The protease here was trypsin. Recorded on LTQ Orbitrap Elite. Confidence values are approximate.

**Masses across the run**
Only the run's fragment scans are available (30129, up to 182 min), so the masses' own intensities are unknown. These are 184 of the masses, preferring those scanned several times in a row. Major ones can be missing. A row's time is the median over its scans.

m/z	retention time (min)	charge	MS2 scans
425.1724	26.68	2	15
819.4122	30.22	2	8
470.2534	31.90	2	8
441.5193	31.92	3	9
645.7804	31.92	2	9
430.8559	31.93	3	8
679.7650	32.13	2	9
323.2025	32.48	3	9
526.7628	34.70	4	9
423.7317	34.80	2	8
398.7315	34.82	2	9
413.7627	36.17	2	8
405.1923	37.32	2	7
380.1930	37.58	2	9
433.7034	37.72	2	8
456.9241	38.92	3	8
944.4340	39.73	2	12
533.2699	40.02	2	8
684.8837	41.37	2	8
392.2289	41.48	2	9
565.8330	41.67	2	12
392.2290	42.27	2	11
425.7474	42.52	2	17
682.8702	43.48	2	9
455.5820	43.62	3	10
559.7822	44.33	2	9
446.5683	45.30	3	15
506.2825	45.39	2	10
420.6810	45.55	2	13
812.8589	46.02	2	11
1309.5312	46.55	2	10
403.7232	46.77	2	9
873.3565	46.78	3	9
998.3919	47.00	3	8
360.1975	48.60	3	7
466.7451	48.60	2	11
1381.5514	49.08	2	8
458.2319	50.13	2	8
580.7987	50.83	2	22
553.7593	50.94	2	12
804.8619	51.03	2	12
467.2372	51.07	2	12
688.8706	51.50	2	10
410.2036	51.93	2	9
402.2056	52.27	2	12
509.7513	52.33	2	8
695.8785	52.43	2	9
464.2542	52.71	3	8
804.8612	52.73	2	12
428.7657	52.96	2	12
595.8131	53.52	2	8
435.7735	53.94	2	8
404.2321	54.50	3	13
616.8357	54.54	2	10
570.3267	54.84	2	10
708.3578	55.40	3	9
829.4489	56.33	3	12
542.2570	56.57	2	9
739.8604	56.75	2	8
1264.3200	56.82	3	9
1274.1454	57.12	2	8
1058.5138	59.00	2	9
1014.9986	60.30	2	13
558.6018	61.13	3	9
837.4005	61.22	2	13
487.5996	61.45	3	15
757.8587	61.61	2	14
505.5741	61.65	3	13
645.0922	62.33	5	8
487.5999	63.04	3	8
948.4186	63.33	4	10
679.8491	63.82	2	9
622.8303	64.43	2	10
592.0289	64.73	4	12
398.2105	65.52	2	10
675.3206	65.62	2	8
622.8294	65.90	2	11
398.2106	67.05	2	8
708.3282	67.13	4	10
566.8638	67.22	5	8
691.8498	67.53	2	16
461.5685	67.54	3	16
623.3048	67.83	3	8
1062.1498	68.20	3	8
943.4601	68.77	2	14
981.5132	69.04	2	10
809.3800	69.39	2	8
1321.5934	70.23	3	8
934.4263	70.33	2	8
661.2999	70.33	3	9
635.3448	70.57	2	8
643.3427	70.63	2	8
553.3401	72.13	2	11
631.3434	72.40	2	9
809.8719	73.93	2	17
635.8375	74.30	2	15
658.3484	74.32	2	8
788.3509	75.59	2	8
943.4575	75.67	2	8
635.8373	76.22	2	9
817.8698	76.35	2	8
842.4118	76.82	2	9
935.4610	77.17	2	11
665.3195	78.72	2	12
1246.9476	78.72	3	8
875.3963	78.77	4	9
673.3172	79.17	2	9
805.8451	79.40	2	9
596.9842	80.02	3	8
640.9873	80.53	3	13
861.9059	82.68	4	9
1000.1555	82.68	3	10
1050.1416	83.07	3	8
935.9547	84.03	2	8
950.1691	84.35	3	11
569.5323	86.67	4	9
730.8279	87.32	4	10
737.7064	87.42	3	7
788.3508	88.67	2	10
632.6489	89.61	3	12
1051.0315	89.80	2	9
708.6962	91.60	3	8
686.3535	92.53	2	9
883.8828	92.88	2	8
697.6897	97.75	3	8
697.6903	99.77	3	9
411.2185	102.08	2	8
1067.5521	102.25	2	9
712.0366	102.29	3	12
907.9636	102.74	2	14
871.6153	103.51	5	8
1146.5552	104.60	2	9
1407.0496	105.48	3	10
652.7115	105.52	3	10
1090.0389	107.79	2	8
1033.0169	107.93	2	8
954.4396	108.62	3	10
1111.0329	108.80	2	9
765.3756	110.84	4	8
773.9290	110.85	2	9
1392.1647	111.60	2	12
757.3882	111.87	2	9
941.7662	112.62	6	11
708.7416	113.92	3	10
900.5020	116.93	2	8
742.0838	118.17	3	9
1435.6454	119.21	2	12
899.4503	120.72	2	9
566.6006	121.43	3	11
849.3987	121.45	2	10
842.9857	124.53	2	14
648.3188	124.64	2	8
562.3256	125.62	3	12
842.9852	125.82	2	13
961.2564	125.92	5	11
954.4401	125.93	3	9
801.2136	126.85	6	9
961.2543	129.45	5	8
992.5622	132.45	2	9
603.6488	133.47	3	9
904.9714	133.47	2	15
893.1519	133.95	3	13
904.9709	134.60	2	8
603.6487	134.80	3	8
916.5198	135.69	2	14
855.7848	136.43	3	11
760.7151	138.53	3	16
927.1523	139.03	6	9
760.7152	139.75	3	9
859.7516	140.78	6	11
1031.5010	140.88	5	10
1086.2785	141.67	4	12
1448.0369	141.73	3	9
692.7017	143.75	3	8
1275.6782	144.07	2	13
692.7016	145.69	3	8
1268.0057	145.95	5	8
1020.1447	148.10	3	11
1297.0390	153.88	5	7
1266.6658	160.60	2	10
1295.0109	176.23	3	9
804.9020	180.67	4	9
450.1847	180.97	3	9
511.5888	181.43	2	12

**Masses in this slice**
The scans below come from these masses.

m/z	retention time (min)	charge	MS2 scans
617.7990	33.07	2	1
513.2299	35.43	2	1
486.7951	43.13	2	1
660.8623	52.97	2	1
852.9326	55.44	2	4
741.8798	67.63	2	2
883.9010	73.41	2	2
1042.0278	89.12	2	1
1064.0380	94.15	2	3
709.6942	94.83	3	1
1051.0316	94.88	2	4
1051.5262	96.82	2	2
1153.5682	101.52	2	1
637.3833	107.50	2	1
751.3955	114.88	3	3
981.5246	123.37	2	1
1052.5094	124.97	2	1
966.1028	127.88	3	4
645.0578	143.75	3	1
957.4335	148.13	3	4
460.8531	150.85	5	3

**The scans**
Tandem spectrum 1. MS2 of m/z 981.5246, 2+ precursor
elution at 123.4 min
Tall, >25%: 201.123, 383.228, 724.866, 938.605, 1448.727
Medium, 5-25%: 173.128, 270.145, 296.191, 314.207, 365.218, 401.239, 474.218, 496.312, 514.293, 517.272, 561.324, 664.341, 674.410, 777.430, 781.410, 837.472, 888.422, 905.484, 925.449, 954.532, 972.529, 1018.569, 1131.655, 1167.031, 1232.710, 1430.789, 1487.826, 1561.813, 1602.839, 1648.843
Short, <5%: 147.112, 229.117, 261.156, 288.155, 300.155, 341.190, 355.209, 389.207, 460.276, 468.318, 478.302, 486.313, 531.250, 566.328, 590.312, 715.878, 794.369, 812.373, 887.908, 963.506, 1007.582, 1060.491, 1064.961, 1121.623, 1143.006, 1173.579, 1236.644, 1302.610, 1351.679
Rank 1: SLISLPDDNGLYLTALEK (near certain, 99%)
Matched peaks: 147.112: y1; 173.128: a2; 201.123: b2; 314.207: b3; 383.228: b4-H2O; 401.239: b4; 460.276: y4; 496.312: b5-H2O; 561.324: y5; 674.410: y6; 724.866: y13++; 781.410: y14++; 837.472: y7; 972.529: p-H2O++; 1007.582: y9; 1121.623: y10; 1236.644: y11; 1351.679: y12; 1448.727: y13; 1561.813: y14; 1648.843: y15

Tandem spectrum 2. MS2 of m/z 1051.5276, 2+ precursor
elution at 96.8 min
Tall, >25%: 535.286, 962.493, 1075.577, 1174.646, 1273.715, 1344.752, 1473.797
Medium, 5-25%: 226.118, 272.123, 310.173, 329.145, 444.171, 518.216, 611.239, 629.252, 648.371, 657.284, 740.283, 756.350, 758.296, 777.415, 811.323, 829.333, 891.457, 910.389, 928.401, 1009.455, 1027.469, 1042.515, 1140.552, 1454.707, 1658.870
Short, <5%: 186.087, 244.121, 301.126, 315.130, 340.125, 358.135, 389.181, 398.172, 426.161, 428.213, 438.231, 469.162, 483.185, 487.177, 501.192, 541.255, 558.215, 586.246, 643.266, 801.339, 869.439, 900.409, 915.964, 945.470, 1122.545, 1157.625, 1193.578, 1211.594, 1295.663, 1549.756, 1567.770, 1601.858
Rank 1: DGVGDGQQ(deam)AVVLANELPQYK (near certain, 99%)
Matched peaks: 186.087: internal GQ; 226.118: internal PQ; 272.123: b3; 310.173: y2; 315.130: internal GQQ(deam); 329.145: b4; 358.135: internal GDGQ; 389.181: internal PQY; 426.161: b5-H2O; 428.213: internal QQ(deam)AV; 438.231: y3; 444.171: b5; 483.185: b6-H2O; 501.192: b6; 535.286: y4; 611.239: b7-H2O; 629.252: b7; 648.371: y5; 740.283: b8-H2O; 758.296: b8; 777.415: y6; 801.339: a9; 811.323: b9-H2O; 829.333: b9; 891.457: y7; 900.409: a10; 910.389: b10-H2O; 915.964: y17++; 928.401: b10; 945.470: y8-NH3; 962.493: y8; 1009.455: b11-H2O; 1027.469: b11; 1042.515: p-H2O++; 1075.577: y9; 1122.545: b12-H2O; 1140.552: b12; 1157.625: y10-NH3; 1174.646: y10; 1193.578: b13-H2O; 1211.594: b13; 1273.715: y11; 1344.752: y12; 1473.797: y13; 1549.756: b16-H2O; 1567.770: b16; 1601.858: y14; 1658.870: y15

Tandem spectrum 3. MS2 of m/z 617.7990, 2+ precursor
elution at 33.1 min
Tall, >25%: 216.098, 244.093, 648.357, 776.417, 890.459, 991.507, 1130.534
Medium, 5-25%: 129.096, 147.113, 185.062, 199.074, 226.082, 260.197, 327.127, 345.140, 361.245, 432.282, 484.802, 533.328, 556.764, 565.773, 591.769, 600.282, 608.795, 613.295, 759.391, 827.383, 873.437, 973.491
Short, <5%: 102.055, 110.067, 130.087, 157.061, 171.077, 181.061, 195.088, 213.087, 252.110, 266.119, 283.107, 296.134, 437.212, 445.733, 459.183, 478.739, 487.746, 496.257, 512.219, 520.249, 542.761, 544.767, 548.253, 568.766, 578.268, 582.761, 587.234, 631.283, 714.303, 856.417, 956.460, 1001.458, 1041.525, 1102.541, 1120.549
Rank 1: NETNQDTATLK (near certain, 99%)
Matched peaks: 102.055: imm. E; 130.087: y1-NH3; 147.113: y1; 216.098: a2; 226.082: b2-H2O; 244.093: b2; 260.197: y2; 327.127: b3-H2O; 345.140: b3; 361.245: y3; 432.282: y4; 445.733: y8++; 459.183: b4; 487.746: y9-NH3++; 496.257: y9++; 533.328: y5; 608.795: p-H2O++; 648.357: y6; 759.391: y7-NH3; 776.417: y7; 873.437: y8-NH3; 890.459: y8; 973.491: y9-H2O; 991.507: y9; 1102.541: y10-H2O; 1120.549: y10

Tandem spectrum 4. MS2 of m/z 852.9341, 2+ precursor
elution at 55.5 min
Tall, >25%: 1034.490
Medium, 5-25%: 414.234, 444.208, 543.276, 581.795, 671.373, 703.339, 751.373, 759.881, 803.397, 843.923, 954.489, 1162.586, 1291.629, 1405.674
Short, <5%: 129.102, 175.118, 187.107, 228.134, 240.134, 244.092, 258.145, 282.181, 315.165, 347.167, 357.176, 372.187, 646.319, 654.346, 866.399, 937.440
Rank 1: VSLNEKPSDQFLGDR (near certain, 99%)
Matched peaks: 175.118: y1; 187.107: b2; 228.134: internal LN; 240.134: internal EK-H2O; 244.092: internal NE; 258.145: internal EK; 282.181: b3-H2O; 315.165: internal SLN; 347.167: y3; 357.176: internal LNE; 372.187: internal NEK; 414.234: b4; 444.208: internal SLNE; 543.276: b5; 581.795: y10++; 646.319: y11++; 654.346: b6-NH3; 671.373: b6; 703.339: y12++; 751.373: y13-NH3++; 759.881: y13++; 803.397: y14++; 843.923: p-H2O++; 937.440: y8; 1034.490: y9; 1162.586: y10; 1291.629: y11; 1405.674: y12

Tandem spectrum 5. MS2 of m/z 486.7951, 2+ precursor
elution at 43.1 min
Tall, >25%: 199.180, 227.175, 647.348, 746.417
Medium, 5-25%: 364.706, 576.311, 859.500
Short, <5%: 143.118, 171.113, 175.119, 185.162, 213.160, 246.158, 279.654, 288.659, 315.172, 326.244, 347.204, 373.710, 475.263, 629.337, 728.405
Rank 1: LIVATQTAR (near certain, 99%)
Matched peaks: 143.118: internal VA-CO; 171.113: internal VA; 175.119: y1; 199.180: a2; 213.160: internal IV; 227.175: b2; 246.158: y2; 279.654: y5-H2O++; 288.659: y5++; 315.172: y6-H2O++; 326.244: b3; 347.204: y3; 364.706: y7-H2O++; 373.710: y7++; 475.263: y4; 576.311: y5; 629.337: y6-H2O; 647.348: y6; 728.405: y7-H2O; 746.417: y7; 859.500: y8

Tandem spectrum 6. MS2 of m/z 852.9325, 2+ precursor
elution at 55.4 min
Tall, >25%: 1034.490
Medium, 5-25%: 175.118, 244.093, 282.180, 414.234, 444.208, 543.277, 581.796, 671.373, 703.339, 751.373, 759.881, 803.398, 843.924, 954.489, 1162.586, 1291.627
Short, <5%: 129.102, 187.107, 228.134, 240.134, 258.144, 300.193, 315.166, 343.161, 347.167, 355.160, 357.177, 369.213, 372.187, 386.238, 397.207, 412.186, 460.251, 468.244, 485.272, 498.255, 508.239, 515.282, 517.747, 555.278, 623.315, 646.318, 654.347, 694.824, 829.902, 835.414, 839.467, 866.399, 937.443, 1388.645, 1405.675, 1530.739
The same precursor as scan 4 and at about the same time. Shared peaks include scan 4's y10, y10++, y11, y11++, y12, y12++, y13++ and y14++.
Rank 1: VSLNEKPSDQFLGDR (near certain, 99%)
Matched peaks: 175.118: y1; 187.107: b2; 228.134: internal LN; 240.134: internal EK-H2O; 244.093: internal NE; 258.144: internal EK; 282.180: b3-H2O; 300.193: b3; 315.166: internal SLN; 347.167: y3; 357.177: internal LNE; 372.187: internal NEK; 386.238: a4; 397.207: b4-NH3; 414.234: b4; 444.208: internal SLNE; 460.251: y4; 485.272: internal LNEK; 515.282: a5; 517.747: y9++; 543.277: b5; 581.796: y10++; 623.315: b11++; 646.318: y11++; 654.347: b6-NH3; 671.373: b6; 694.824: y12-NH3++; 703.339: y12++; 751.373: y13-NH3++; 759.881: y13++; 803.398: y14++; 843.924: p-H2O++; 937.443: y8; 1034.490: y9; 1162.586: y10; 1291.627: y11; 1388.645: y12-NH3; 1405.675: y12; 1530.739: b14

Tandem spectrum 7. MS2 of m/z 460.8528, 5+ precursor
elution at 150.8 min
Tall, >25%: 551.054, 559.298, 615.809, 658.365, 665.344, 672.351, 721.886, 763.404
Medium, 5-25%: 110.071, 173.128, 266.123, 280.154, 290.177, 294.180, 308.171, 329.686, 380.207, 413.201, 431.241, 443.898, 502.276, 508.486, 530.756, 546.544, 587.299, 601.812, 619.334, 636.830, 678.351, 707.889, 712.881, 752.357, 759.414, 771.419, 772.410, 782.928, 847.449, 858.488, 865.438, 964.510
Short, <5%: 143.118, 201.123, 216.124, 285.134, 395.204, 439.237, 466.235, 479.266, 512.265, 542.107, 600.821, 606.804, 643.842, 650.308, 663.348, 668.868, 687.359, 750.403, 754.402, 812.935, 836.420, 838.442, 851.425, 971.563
Rank 1: VGIHSIEDLVHEIVTVGAHFK (near certain, 99%)
Matched peaks: 110.071: imm. H; 173.128: internal SI-CO; 201.123: internal SI; 216.124: y3++; 266.123: internal GAH; 280.154: y5++; 285.134: internal HF; 294.180: y2; 308.171: internal GIH; 329.686: y6++; 380.207: y7++; 395.204: internal GIHS; 431.241: y3; 443.898: b12+++; 502.276: y4; 559.298: y5; 600.821: b11++; 619.334: y11++; 658.365: y6; 665.344: b12++; 668.868: y12++; 712.881: b13-H2O++; 721.886: b13++; 759.414: y7; 771.419: b14++; 782.928: y14++; 812.935: b15-H2O++; 838.442: y15-H2O++; 847.449: y15++; 851.425: b8; 858.488: y8; 964.510: b9; 971.563: y9

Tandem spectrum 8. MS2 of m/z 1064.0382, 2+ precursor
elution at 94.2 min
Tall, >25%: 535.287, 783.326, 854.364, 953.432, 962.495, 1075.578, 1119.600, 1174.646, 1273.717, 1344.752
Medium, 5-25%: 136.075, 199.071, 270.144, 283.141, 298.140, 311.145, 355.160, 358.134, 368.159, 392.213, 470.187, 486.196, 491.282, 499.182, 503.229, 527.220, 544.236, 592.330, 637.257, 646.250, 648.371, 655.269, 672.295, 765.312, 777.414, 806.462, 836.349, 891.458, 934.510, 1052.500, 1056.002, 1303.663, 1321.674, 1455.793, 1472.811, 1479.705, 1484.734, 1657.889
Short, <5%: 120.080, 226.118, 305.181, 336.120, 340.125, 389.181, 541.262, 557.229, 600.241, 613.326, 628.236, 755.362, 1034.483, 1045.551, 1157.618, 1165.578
Against scan 2, this peptide measures about 25.02 Da heavier. The peaks in common include scan 2's y5, y6, y7, y8, y9, y10, y11 and y12. Moved by the same mass: scan 2's b8 to 783.326, b9 to 854.364, b10 to 953.432, b11 to 1052.500, b12 to 1165.578.
Rank 1: (+26)-DGVGDGQQAVVLANELPQYK (likely, 80%)
Matched peaks: 136.075: imm. Y; 199.071: b2; 226.118: internal PQ; 270.144: a3; 298.140: b3; 355.160: b4; 358.134: internal GDGQ; 389.181: internal PQY; 470.187: b5; 535.287: y4; 637.257: b7-H2O; 648.371: y5; 655.269: b7; 765.312: b8-H2O; 777.414: y6; 783.326: b8; 836.349: b9-H2O; 854.364: b9; 891.458: y7; 953.432: b10; 962.495: y8; 1034.483: b11-H2O; 1052.500: b11; 1075.578: y9; 1157.618: y10-NH3; 1165.578: b12; 1174.646: y10; 1273.717: y11; 1344.752: y12; 1455.793: y13-NH3; 1472.811: y13; 1479.705: b15; 1657.889: y15

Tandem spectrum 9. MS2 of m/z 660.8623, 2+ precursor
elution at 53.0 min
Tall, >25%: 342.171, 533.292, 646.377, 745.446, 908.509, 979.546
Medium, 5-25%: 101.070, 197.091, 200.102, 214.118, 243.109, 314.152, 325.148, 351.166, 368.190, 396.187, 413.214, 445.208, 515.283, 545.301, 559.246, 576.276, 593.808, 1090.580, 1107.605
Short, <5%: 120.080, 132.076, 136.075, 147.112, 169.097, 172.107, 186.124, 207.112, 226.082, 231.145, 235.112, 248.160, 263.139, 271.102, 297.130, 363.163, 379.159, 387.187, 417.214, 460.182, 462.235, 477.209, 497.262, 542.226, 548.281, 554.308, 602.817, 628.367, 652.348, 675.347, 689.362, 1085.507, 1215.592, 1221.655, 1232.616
Rank 1: VNQAYVIPTSTK (near certain, 99%)
Matched peaks: 101.070: imm. Q; 136.075: imm. Y; 147.112: y1; 172.107: internal QA-CO; 186.124: a2; 197.091: b2-NH3; 200.102: internal QA; 214.118: b2; 243.109: internal NQ; 248.160: y2; 263.139: internal YV; 325.148: b3-NH3; 363.163: internal QAY; 387.187: internal PTST; 396.187: b4-NH3; 413.214: b4; 462.235: internal QAYV; 477.209: internal NQAY; 515.283: y5-H2O; 533.292: y5; 545.301: y10-H2O++; 548.281: a5; 554.308: y10++; 559.246: b5-NH3; 576.276: b5; 602.817: y11-NH3++; 628.367: y6-H2O; 646.377: y6; 652.348: p-NH3++; 675.347: b6; 745.446: y7; 908.509: y8; 979.546: y9; 1090.580: y10-NH3; 1107.605: y10; 1221.655: y11

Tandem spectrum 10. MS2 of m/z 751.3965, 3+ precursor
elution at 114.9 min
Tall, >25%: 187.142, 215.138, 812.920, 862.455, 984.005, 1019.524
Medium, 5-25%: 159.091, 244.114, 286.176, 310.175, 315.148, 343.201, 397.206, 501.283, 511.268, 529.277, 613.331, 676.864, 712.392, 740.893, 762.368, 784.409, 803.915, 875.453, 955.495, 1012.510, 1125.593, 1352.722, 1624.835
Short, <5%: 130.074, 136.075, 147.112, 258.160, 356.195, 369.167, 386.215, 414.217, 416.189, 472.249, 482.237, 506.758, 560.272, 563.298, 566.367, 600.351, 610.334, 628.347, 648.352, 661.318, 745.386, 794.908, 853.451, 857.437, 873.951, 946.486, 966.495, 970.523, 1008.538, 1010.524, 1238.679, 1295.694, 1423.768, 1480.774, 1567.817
Rank 1: TLAGWVGSGAGGIIHLTTYSYK (near certain, 99%)
Matched peaks: 136.075: imm. Y; 147.112: y1; 159.091: imm. W; 187.142: a2; 215.138: b2; 286.176: b3; 310.175: y2; 315.148: internal AGW; 343.201: b4; 397.206: y3; 501.283: a5; 506.758: y8++; 511.268: b5-H2O; 529.277: b5; 560.272: y4; 563.298: y9++; 600.351: a6; 610.334: b6-H2O; 628.347: b6; 648.352: y11++; 661.318: y5; 676.864: y12++; 740.893: y14++; 745.386: p-H2O+++; 762.368: y6; 784.409: y15++; 803.915: y16-H2O++; 812.920: y16++; 853.451: y17-H2O++; 857.437: y7-H2O; 862.455: y17++; 875.453: y7; 946.486: y18-H2O++; 955.495: y18++; 984.005: y19++; 1010.524: y20-H2O++; 1012.510: y8; 1019.524: y20++; 1125.593: y9; 1238.679: y10; 1295.694: y11; 1352.722: y12; 1423.768: y13; 1480.774: y14; 1567.817: y15; 1624.835: y16

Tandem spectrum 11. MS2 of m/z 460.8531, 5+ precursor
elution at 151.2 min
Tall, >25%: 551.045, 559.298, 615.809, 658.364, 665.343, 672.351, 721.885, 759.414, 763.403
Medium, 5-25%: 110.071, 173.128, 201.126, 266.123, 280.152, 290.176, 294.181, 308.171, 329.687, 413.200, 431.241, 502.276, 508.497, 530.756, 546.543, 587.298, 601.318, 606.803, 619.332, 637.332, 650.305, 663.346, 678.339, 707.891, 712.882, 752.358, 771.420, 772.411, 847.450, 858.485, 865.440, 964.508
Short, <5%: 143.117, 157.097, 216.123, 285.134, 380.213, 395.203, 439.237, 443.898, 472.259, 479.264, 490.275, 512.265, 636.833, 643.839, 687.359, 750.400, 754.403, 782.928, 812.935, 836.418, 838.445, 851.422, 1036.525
Same precursor as scan 7 and at about the same time. Shared peaks include that scan's y6, y6++, y7, y7++, y8, y11++, y14++ and y15++.
Rank 1: VGIHSIEDLVHEIVTVGAHFK (near certain, 99%)
Matched peaks: 110.071: imm. H; 157.097: b2; 216.123: y3++; 266.123: internal GAH; 280.152: y5++; 285.134: internal HF; 294.181: y2; 308.171: internal GIH; 329.687: y6++; 380.213: y7++; 395.203: internal GIHS; 431.241: y3; 443.898: b12+++; 479.264: internal LVHE; 502.276: y4; 559.298: y5; 619.332: y11++; 658.364: y6; 665.343: b12++; 712.882: b13-H2O++; 721.885: b13++; 759.414: y7; 771.420: b14++; 782.928: y14++; 812.935: b15-H2O++; 838.445: y15-H2O++; 847.450: y15++; 851.422: b8; 858.485: y8; 964.508: b9

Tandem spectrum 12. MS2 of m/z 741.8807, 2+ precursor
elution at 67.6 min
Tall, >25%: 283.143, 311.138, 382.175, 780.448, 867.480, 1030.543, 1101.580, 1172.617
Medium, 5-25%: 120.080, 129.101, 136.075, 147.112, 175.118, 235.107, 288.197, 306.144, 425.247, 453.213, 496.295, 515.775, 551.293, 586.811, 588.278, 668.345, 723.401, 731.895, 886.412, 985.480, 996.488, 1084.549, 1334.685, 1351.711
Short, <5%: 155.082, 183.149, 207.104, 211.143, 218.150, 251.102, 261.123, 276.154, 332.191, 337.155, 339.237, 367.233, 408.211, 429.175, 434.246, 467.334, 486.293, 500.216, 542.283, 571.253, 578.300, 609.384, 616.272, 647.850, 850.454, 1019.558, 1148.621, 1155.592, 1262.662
Rank 1: FYAAYSGNIAHLR (near certain, 99%)
Matched peaks: 120.080: imm. F; 136.075: imm. Y; 175.118: y1; 235.107: internal YA; 251.102: internal YS; 283.143: a2; 306.144: internal YAA; 311.138: b2; 382.175: b3; 434.246: y8++; 453.213: b4; 496.295: y4; 515.775: y9++; 542.283: y10-H2O++; 551.293: y10++; 578.300: y11-NH3++; 586.811: y11++; 588.278: a5; 609.384: y5; 616.272: b5; 668.345: y12++; 780.448: y7; 850.454: y8-NH3; 867.480: y8; 1030.543: y9; 1084.549: y10-NH3; 1101.580: y10; 1155.592: y11-NH3; 1172.617: y11

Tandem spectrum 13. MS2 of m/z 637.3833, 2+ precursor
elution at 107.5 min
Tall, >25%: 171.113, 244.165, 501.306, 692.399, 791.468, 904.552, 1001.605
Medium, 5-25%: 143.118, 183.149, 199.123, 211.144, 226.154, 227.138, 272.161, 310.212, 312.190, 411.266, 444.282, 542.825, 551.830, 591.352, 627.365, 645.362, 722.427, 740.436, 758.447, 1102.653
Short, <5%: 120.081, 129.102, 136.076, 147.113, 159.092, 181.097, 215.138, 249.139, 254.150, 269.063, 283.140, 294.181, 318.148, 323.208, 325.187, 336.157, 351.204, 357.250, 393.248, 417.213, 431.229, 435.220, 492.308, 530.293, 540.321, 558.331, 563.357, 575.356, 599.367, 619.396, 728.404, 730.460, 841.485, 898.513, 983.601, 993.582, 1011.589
Rank 1: GLTPLVTFSIPK via the M+1 peak (near certain, 99%)
Matched peaks: 120.081: imm. F; 129.102: y1-H2O; 143.118: a2; 147.113: y1; 171.113: b2; 183.149: internal PL-CO; 211.144: internal PL; 215.138: internal LT; 226.154: y2-H2O; 227.138: y2-NH3; 244.165: y2; 254.150: b3-H2O; 272.161: b3; 294.181: internal LTP-H2O; 310.212: internal PLV; 312.190: internal LTP; 336.157: internal TFS; 351.204: b4-H2O; 357.250: y3; 444.282: y4; 501.306: y9++; 542.825: y10-H2O++; 551.830: y10++; 558.331: internal PLVTF; 563.357: b6-H2O; 591.352: y5; 599.367: y11-H2O++; 645.362: internal PLVTFS; 692.399: y6; 791.468: y7; 898.513: b9-H2O; 904.552: y8; 983.601: y9-H2O; 1001.605: y9; 1011.589: b10-H2O; 1102.653: y10

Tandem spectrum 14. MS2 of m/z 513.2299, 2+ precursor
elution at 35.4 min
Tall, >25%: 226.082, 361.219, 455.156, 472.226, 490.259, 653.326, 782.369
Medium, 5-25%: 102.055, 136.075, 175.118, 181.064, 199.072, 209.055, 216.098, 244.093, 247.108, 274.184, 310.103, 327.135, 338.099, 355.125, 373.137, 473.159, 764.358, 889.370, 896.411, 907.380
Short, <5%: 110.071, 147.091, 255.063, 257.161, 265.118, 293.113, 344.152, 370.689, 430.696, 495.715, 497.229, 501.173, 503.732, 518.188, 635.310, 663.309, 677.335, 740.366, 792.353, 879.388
Rank 1: ENEYESVR (near certain, 99%)
Matched peaks: 102.055: a1; 136.075: imm. Y; 175.118: y1; 216.098: a2; 226.082: b2-H2O; 244.093: b2; 257.161: y2-NH3; 265.118: internal EY-CO; 274.184: y2; 293.113: internal EY; 355.125: b3-H2O; 361.219: y3; 373.137: b3; 490.259: y4; 518.188: b4-H2O; 635.310: y5-H2O; 653.326: y5; 764.358: y6-H2O; 782.369: y6; 879.388: y7-NH3; 896.411: y7

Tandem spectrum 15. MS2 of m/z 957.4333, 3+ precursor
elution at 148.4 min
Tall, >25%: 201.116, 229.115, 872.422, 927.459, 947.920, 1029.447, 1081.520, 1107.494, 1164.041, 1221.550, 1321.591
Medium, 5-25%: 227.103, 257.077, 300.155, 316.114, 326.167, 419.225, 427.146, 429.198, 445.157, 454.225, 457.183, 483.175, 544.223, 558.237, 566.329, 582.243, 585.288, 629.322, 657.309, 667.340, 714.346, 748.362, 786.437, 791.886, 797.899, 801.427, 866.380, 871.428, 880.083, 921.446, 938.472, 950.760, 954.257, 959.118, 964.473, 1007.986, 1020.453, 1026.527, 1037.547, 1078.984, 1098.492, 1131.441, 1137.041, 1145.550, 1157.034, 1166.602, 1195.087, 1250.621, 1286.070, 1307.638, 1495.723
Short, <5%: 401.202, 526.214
Rank 1: VEAEDLGVYYC(mmts)FQGSHVPYTFGGGTK (near certain, 99%)
Matched peaks: 229.115: b2; 300.155: b3; 316.114: internal AED; 401.202: a4; 419.225: y5; 429.198: b4; 445.157: internal EAED; 526.214: b5-H2O; 544.223: b5; 657.309: b6; 667.340: y7; 791.886: y15++; 866.380: y16++; 927.459: y9; 947.920: y17++; 1020.453: y18-H2O++; 1026.527: y10; 1029.447: y18++; 1078.984: y19++; 1098.492: y20-H2O++; 1107.494: y20++; 1164.041: y21++; 1221.550: y22++; 1250.621: y12; 1286.070: y23++; 1307.638: y13; 1321.591: y24++

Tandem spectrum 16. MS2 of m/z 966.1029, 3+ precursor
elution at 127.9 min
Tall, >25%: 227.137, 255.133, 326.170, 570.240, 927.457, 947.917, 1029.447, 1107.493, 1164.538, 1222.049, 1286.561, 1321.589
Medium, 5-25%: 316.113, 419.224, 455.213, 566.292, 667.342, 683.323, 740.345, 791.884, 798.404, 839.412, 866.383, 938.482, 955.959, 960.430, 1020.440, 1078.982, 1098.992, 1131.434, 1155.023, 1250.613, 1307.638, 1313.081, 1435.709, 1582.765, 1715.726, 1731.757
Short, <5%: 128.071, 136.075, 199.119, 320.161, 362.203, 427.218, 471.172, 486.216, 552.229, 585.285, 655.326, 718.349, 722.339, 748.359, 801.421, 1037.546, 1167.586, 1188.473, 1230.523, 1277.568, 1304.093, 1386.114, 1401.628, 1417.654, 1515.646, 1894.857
Relative to scan 15, this peptide measures about 26.01 Da heavier. The peaks in common include scan 15's y13, y15++, y16++, y17++, y18++, y19++, y20++ and y24++. Moved by the same mass: scan 15's b3 to 326.170, b4 to 455.213, b5 to 570.240, b6 to 683.323.
Rank 1: (+26)-VEAEDLGVYYC(mmts)FQGSHVPYTFGGGTK (very likely, 90%)
Matched peaks: 136.075: imm. Y; 227.137: a2; 255.133: b2; 316.113: internal AED; 320.161: internal GVY; 326.170: b3; 362.203: y4; 419.224: y5; 427.218: a4; 455.213: b4; 552.229: b5-H2O; 566.292: y6; 570.240: b5; 655.326: a6; 667.342: y7; 683.323: b6; 718.349: y14++; 722.339: b7-H2O; 740.345: b7; 791.884: y15++; 839.412: b8; 866.383: y16++; 927.457: y9; 947.917: y17++; 960.430: p-NH3+++; 1020.440: y18-H2O++; 1029.447: y18++; 1078.982: y19++; 1107.493: y20++; 1155.023: y21-H2O++; 1250.613: y12; 1307.638: y13; 1313.081: y24-NH3++; 1321.589: y24++; 1386.114: y25++; 1582.765: y15; 1731.757: y16

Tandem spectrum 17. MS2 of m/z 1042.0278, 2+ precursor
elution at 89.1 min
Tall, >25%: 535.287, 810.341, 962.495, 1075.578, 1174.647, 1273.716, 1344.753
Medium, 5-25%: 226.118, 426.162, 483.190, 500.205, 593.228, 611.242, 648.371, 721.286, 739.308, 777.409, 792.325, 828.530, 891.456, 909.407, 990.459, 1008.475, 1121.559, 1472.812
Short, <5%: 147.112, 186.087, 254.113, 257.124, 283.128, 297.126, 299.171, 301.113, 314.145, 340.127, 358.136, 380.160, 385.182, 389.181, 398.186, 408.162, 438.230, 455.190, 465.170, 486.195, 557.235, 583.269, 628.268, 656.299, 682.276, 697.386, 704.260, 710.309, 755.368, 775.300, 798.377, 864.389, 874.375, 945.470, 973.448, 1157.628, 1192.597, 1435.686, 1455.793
Against scan 2, the neutral mass is about 19.00 Da lighter. The peaks in common include scan 2's y5, y6, y7, y8, y9, y10, y11 and y12. Moved by the same mass: that scan's b8 to 739.308, b9 to 810.341, b10 to 909.407, b11 to 1008.475, b12 to 1121.559.
Rank 1: D(-h2o)GVGDGQQAVVLANELPQYK (likely, 70%); or DGVGD(-h2o)GQQAVVLANELPQYK (long shot, 15%)
Matched peaks under the best match: 147.112: y1; 186.087: internal GQ; 226.118: a3; 254.113: b3; 257.124: internal QQ; 299.171: internal QAV; 301.113: internal DGQ; 314.145: internal GQQ; 358.136: internal GDGQ; 385.182: internal GQQA; 389.181: internal PQY; 426.162: b5; 438.230: y3; 465.170: b6-H2O; 535.287: y4; 593.228: b7-H2O; 611.242: b7; 648.371: y5; 721.286: b8-H2O; 739.308: b8; 777.409: y6; 792.325: b9-H2O; 810.341: b9; 891.456: y7; 909.407: b10; 945.470: y8-NH3; 962.495: y8; 990.459: b11-H2O; 1008.475: b11; 1075.578: y9; 1121.559: b12; 1157.628: y10-NH3; 1174.647: y10; 1192.597: b13; 1273.716: y11; 1344.753: y12; 1435.686: b15; 1455.793: y13-NH3; 1472.812: y13

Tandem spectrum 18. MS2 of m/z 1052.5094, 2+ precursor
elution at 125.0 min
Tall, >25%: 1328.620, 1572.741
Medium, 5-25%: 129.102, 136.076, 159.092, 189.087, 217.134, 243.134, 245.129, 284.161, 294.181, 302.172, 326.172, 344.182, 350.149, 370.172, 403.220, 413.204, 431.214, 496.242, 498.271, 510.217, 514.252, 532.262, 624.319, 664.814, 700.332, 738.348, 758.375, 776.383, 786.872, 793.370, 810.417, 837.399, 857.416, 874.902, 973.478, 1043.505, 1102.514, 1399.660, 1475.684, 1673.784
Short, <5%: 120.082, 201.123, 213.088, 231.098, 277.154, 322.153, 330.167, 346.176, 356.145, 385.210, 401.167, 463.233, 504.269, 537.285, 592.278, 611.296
Rank 1: TSLETPFPEEYSVSGWFK (very likely, 90%)
Matched peaks: 120.082: imm. F; 129.102: y1-H2O; 136.076: imm. Y; 159.092: imm. W; 189.087: b2; 201.123: internal SL; 213.088: internal ET-H2O; 217.134: internal PF-CO; 231.098: internal ET; 243.134: internal LE; 245.129: internal PF; 277.154: y2-NH3; 284.161: b3-H2O; 294.181: y2; 302.172: b3; 326.172: internal LET-H2O; 330.167: internal SLE; 344.182: internal LET; 346.176: internal TPF; 356.145: internal PEE; 403.220: a4; 413.204: b4-H2O; 431.214: b4; 463.233: y3-NH3; 504.269: a5; 514.252: b5-H2O; 532.262: b5; 537.285: y4; 624.319: y5; 664.814: y11++; 738.348: y12++; 758.375: b7-H2O; 776.383: b7; 786.872: y13++; 810.417: y7; 837.399: y14++; 973.478: y8; 1043.505: p-H2O++; 1102.514: y9; 1328.620: y11; 1475.684: y12; 1572.741: y13; 1673.784: y14

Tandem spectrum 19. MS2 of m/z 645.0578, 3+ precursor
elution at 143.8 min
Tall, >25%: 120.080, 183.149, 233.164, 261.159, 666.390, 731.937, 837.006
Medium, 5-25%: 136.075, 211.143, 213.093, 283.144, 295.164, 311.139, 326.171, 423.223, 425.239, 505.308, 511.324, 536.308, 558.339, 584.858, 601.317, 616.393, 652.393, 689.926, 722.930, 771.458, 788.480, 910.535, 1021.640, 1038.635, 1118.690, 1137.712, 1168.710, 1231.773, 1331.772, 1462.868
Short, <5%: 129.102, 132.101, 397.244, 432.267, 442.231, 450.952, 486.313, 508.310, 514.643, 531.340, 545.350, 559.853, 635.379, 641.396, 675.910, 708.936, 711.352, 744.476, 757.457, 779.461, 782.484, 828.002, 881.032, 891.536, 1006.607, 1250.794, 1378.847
Rank 1: FLPLPDLVKQKVLFYI (near certain, 99%)
Matched peaks: 120.080: imm. F; 132.101: y1; 136.075: imm. Y; 183.149: internal LP-CO; 211.143: internal LP; 233.164: a2; 261.159: b2; 283.144: internal FY-CO; 295.164: y2; 311.139: internal FY; 326.171: internal LPD; 423.223: internal PLPD; 425.239: internal PDLV; 442.231: y3; 536.308: internal PLPDL; 558.339: y14+++; 635.379: internal PLPDLV; 689.926: b12++; 722.930: y12-H2O++; 731.937: y12++; 779.461: y13-H2O++; 782.484: y6; 788.480: y13++; 828.002: y14-H2O++; 837.006: y14++; 910.535: y7; 1006.607: b9-NH3; 1038.635: y8; 1137.712: y9; 1250.794: y10; 1378.847: b12; 1462.868: y12

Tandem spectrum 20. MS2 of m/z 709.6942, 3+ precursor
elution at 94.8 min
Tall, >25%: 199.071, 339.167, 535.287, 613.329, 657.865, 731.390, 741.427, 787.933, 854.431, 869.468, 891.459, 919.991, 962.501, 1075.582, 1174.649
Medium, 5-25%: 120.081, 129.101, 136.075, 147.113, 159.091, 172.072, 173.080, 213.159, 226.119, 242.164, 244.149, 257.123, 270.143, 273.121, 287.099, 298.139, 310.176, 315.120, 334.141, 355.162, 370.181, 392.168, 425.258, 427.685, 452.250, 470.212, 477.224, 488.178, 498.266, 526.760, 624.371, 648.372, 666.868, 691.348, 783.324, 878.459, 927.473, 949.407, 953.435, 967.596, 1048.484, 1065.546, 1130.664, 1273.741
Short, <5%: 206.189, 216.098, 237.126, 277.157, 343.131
Relative to scan 2, this peptide measures about 25.02 Da heavier. The peaks in common include that scan's y2, y4, y5, y7, y8, y9 and y10. Shifted by that mass: scan 2's b8 to 783.324, b10 to 953.435.
Rank 1: (+26)-DGVGDGQQAVVLANELPQYK (likely, 75%)
Matched peaks: 129.101: y1-H2O; 136.075: imm. Y; 147.113: y1; 199.071: b2; 270.143: a3; 298.139: b3; 310.176: y2; 355.162: b4; 535.287: y4; 648.372: y5; 783.324: b8; 878.459: y16-NH3++; 891.459: y7; 953.435: b10; 962.501: y8; 1075.582: y9; 1174.649: y10

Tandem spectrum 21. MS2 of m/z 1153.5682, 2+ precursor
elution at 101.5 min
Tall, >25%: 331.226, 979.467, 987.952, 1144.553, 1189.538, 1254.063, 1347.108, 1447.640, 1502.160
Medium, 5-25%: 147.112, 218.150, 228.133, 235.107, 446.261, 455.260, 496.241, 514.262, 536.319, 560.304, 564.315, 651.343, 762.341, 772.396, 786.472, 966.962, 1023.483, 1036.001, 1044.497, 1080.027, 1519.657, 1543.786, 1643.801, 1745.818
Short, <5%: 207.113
Rank 1: SFINQGDWGNREDLINDLAK via the M+1 peak (very likely, 90%)
Matched peaks: 147.112: y1; 207.113: a2; 218.150: y2; 228.133: internal IN; 235.107: b2; 446.261: y4; 514.262: internal REDL; 560.304: y5; 762.341: b7; 772.396: y13++; 786.472: y7; 979.467: y17++; 987.952: b17++; 1036.001: y18++; 1044.497: b18++; 1144.553: p-NH3++; 1519.657: b13; 1543.786: y13; 1745.818: b15

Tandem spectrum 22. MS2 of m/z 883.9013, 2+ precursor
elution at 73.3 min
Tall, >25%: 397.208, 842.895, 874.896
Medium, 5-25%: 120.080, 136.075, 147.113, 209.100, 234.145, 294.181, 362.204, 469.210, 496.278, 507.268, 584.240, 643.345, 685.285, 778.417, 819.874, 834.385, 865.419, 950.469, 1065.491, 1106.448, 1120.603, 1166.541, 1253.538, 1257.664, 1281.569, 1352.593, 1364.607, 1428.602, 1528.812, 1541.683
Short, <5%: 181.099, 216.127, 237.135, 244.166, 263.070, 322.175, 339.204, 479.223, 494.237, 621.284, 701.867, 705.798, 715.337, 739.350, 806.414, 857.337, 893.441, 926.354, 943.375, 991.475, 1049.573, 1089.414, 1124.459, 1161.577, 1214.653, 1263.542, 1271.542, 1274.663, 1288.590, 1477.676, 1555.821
Rank 1: QPIM(ox)DTDGSYFVYSK (near certain, 99%)
Matched peaks: 120.080: imm. F; 136.075: imm. Y; 147.113: y1; 234.145: y2; 263.070: internal M(ox)D; 322.175: b3-NH3; 339.204: b3; 397.208: y3; 469.210: b4-NH3; 496.278: y4; 584.240: b5-NH3; 643.345: y5; 685.285: b6-NH3; 705.798: y12-H2O++; 806.414: y6; 819.874: y14++; 857.337: b8-NH3; 874.896: p-H2O++; 893.441: y7; 943.375: b9-H2O; 950.469: y8; 1065.491: y9; 1106.448: b10-H2O; 1124.459: b10; 1166.541: y10; 1263.542: y11-H2O; 1271.542: b11; 1281.569: y11; 1352.593: b12-H2O; 1364.607: y12-CH4SO; 1428.602: y12; 1541.683: y13

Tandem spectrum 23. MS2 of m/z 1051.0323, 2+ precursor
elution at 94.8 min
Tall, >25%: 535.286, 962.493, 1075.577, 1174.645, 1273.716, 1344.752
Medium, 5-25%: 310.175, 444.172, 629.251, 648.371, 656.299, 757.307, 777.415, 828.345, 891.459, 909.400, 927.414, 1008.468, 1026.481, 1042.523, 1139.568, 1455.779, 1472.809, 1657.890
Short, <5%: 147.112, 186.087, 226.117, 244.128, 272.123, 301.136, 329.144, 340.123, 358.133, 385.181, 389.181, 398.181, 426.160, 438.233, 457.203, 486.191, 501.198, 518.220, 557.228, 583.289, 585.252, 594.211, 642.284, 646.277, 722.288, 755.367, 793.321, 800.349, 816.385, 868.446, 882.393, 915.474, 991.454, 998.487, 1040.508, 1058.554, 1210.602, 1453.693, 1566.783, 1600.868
Relative to scan 2, the neutral mass is about 0.99 Da lighter. The peaks in common include that scan's y5, y6, y7, y8, y9, y10, y11 and y12. Shifted by that mass: that scan's b8 to 757.307, b9 to 828.345, b10 to 927.414, b11 to 1026.481, b12 to 1139.568.
Rank 1: DGVGDGQQAVVLANELPQYK (near certain, 99%)
Matched peaks: 147.112: y1; 186.087: internal GQ; 226.117: internal PQ; 244.128: a3; 272.123: b3; 310.175: y2; 329.144: b4; 358.133: internal GDGQ; 385.181: internal GQQA; 389.181: internal PQY; 426.160: b5-H2O; 438.233: y3; 444.172: b5; 501.198: b6; 535.286: y4; 629.251: b7; 648.371: y5; 757.307: b8; 777.415: y6; 800.349: a9; 828.345: b9; 891.459: y7; 909.400: b10-H2O; 915.474: y17++; 927.414: b10; 962.493: y8; 998.487: a11; 1008.468: b11-H2O; 1026.481: b11; 1042.523: p-NH3++; 1058.554: y9-NH3; 1075.577: y9; 1139.568: b12; 1174.645: y10; 1210.602: b13; 1273.716: y11; 1344.752: y12; 1453.693: b15; 1455.779: y13-NH3; 1472.809: y13; 1566.783: b16; 1600.868: y14; 1657.890: y15

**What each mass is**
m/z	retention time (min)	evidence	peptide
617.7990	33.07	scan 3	NETNQDTATLK
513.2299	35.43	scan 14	ENEYESVR
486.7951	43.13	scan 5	LIVATQTAR
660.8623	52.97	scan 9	VNQAYVIPTSTK
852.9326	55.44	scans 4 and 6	VSLNEKPSDQFLGDR
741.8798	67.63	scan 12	FYAAYSGNIAHLR
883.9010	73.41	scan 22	QPIM(ox)DTDGSYFVYSK
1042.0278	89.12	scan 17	D(-h2o)GVGDGQQAVVLANELPQYK (site uncertain)
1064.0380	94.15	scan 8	(+26)-DGVGDGQQAVVLANELPQYK (uncertain)
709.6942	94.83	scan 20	(+26)-DGVGDGQQAVVLANELPQYK (uncertain)
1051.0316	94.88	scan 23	DGVGDGQQAVVLANELPQYK
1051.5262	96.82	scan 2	DGVGDGQQ(deam)AVVLANELPQYK
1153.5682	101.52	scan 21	SFINQGDWGNREDLINDLAK via the M+1 peak
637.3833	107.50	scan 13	GLTPLVTFSIPK via the M+1 peak
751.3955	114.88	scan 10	TLAGWVGSGAGGIIHLTTYSYK
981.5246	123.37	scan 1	SLISLPDDNGLYLTALEK
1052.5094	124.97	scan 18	TSLETPFPEEYSVSGWFK
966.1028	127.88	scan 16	(+26)-VEAEDLGVYYC(mmts)FQGSHVPYTFGGGTK
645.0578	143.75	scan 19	FLPLPDLVKQKVLFYI
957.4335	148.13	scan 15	VEAEDLGVYYC(mmts)FQGSHVPYTFGGGTK
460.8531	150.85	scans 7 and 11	VGIHSIEDLVHEIVTVGAHFK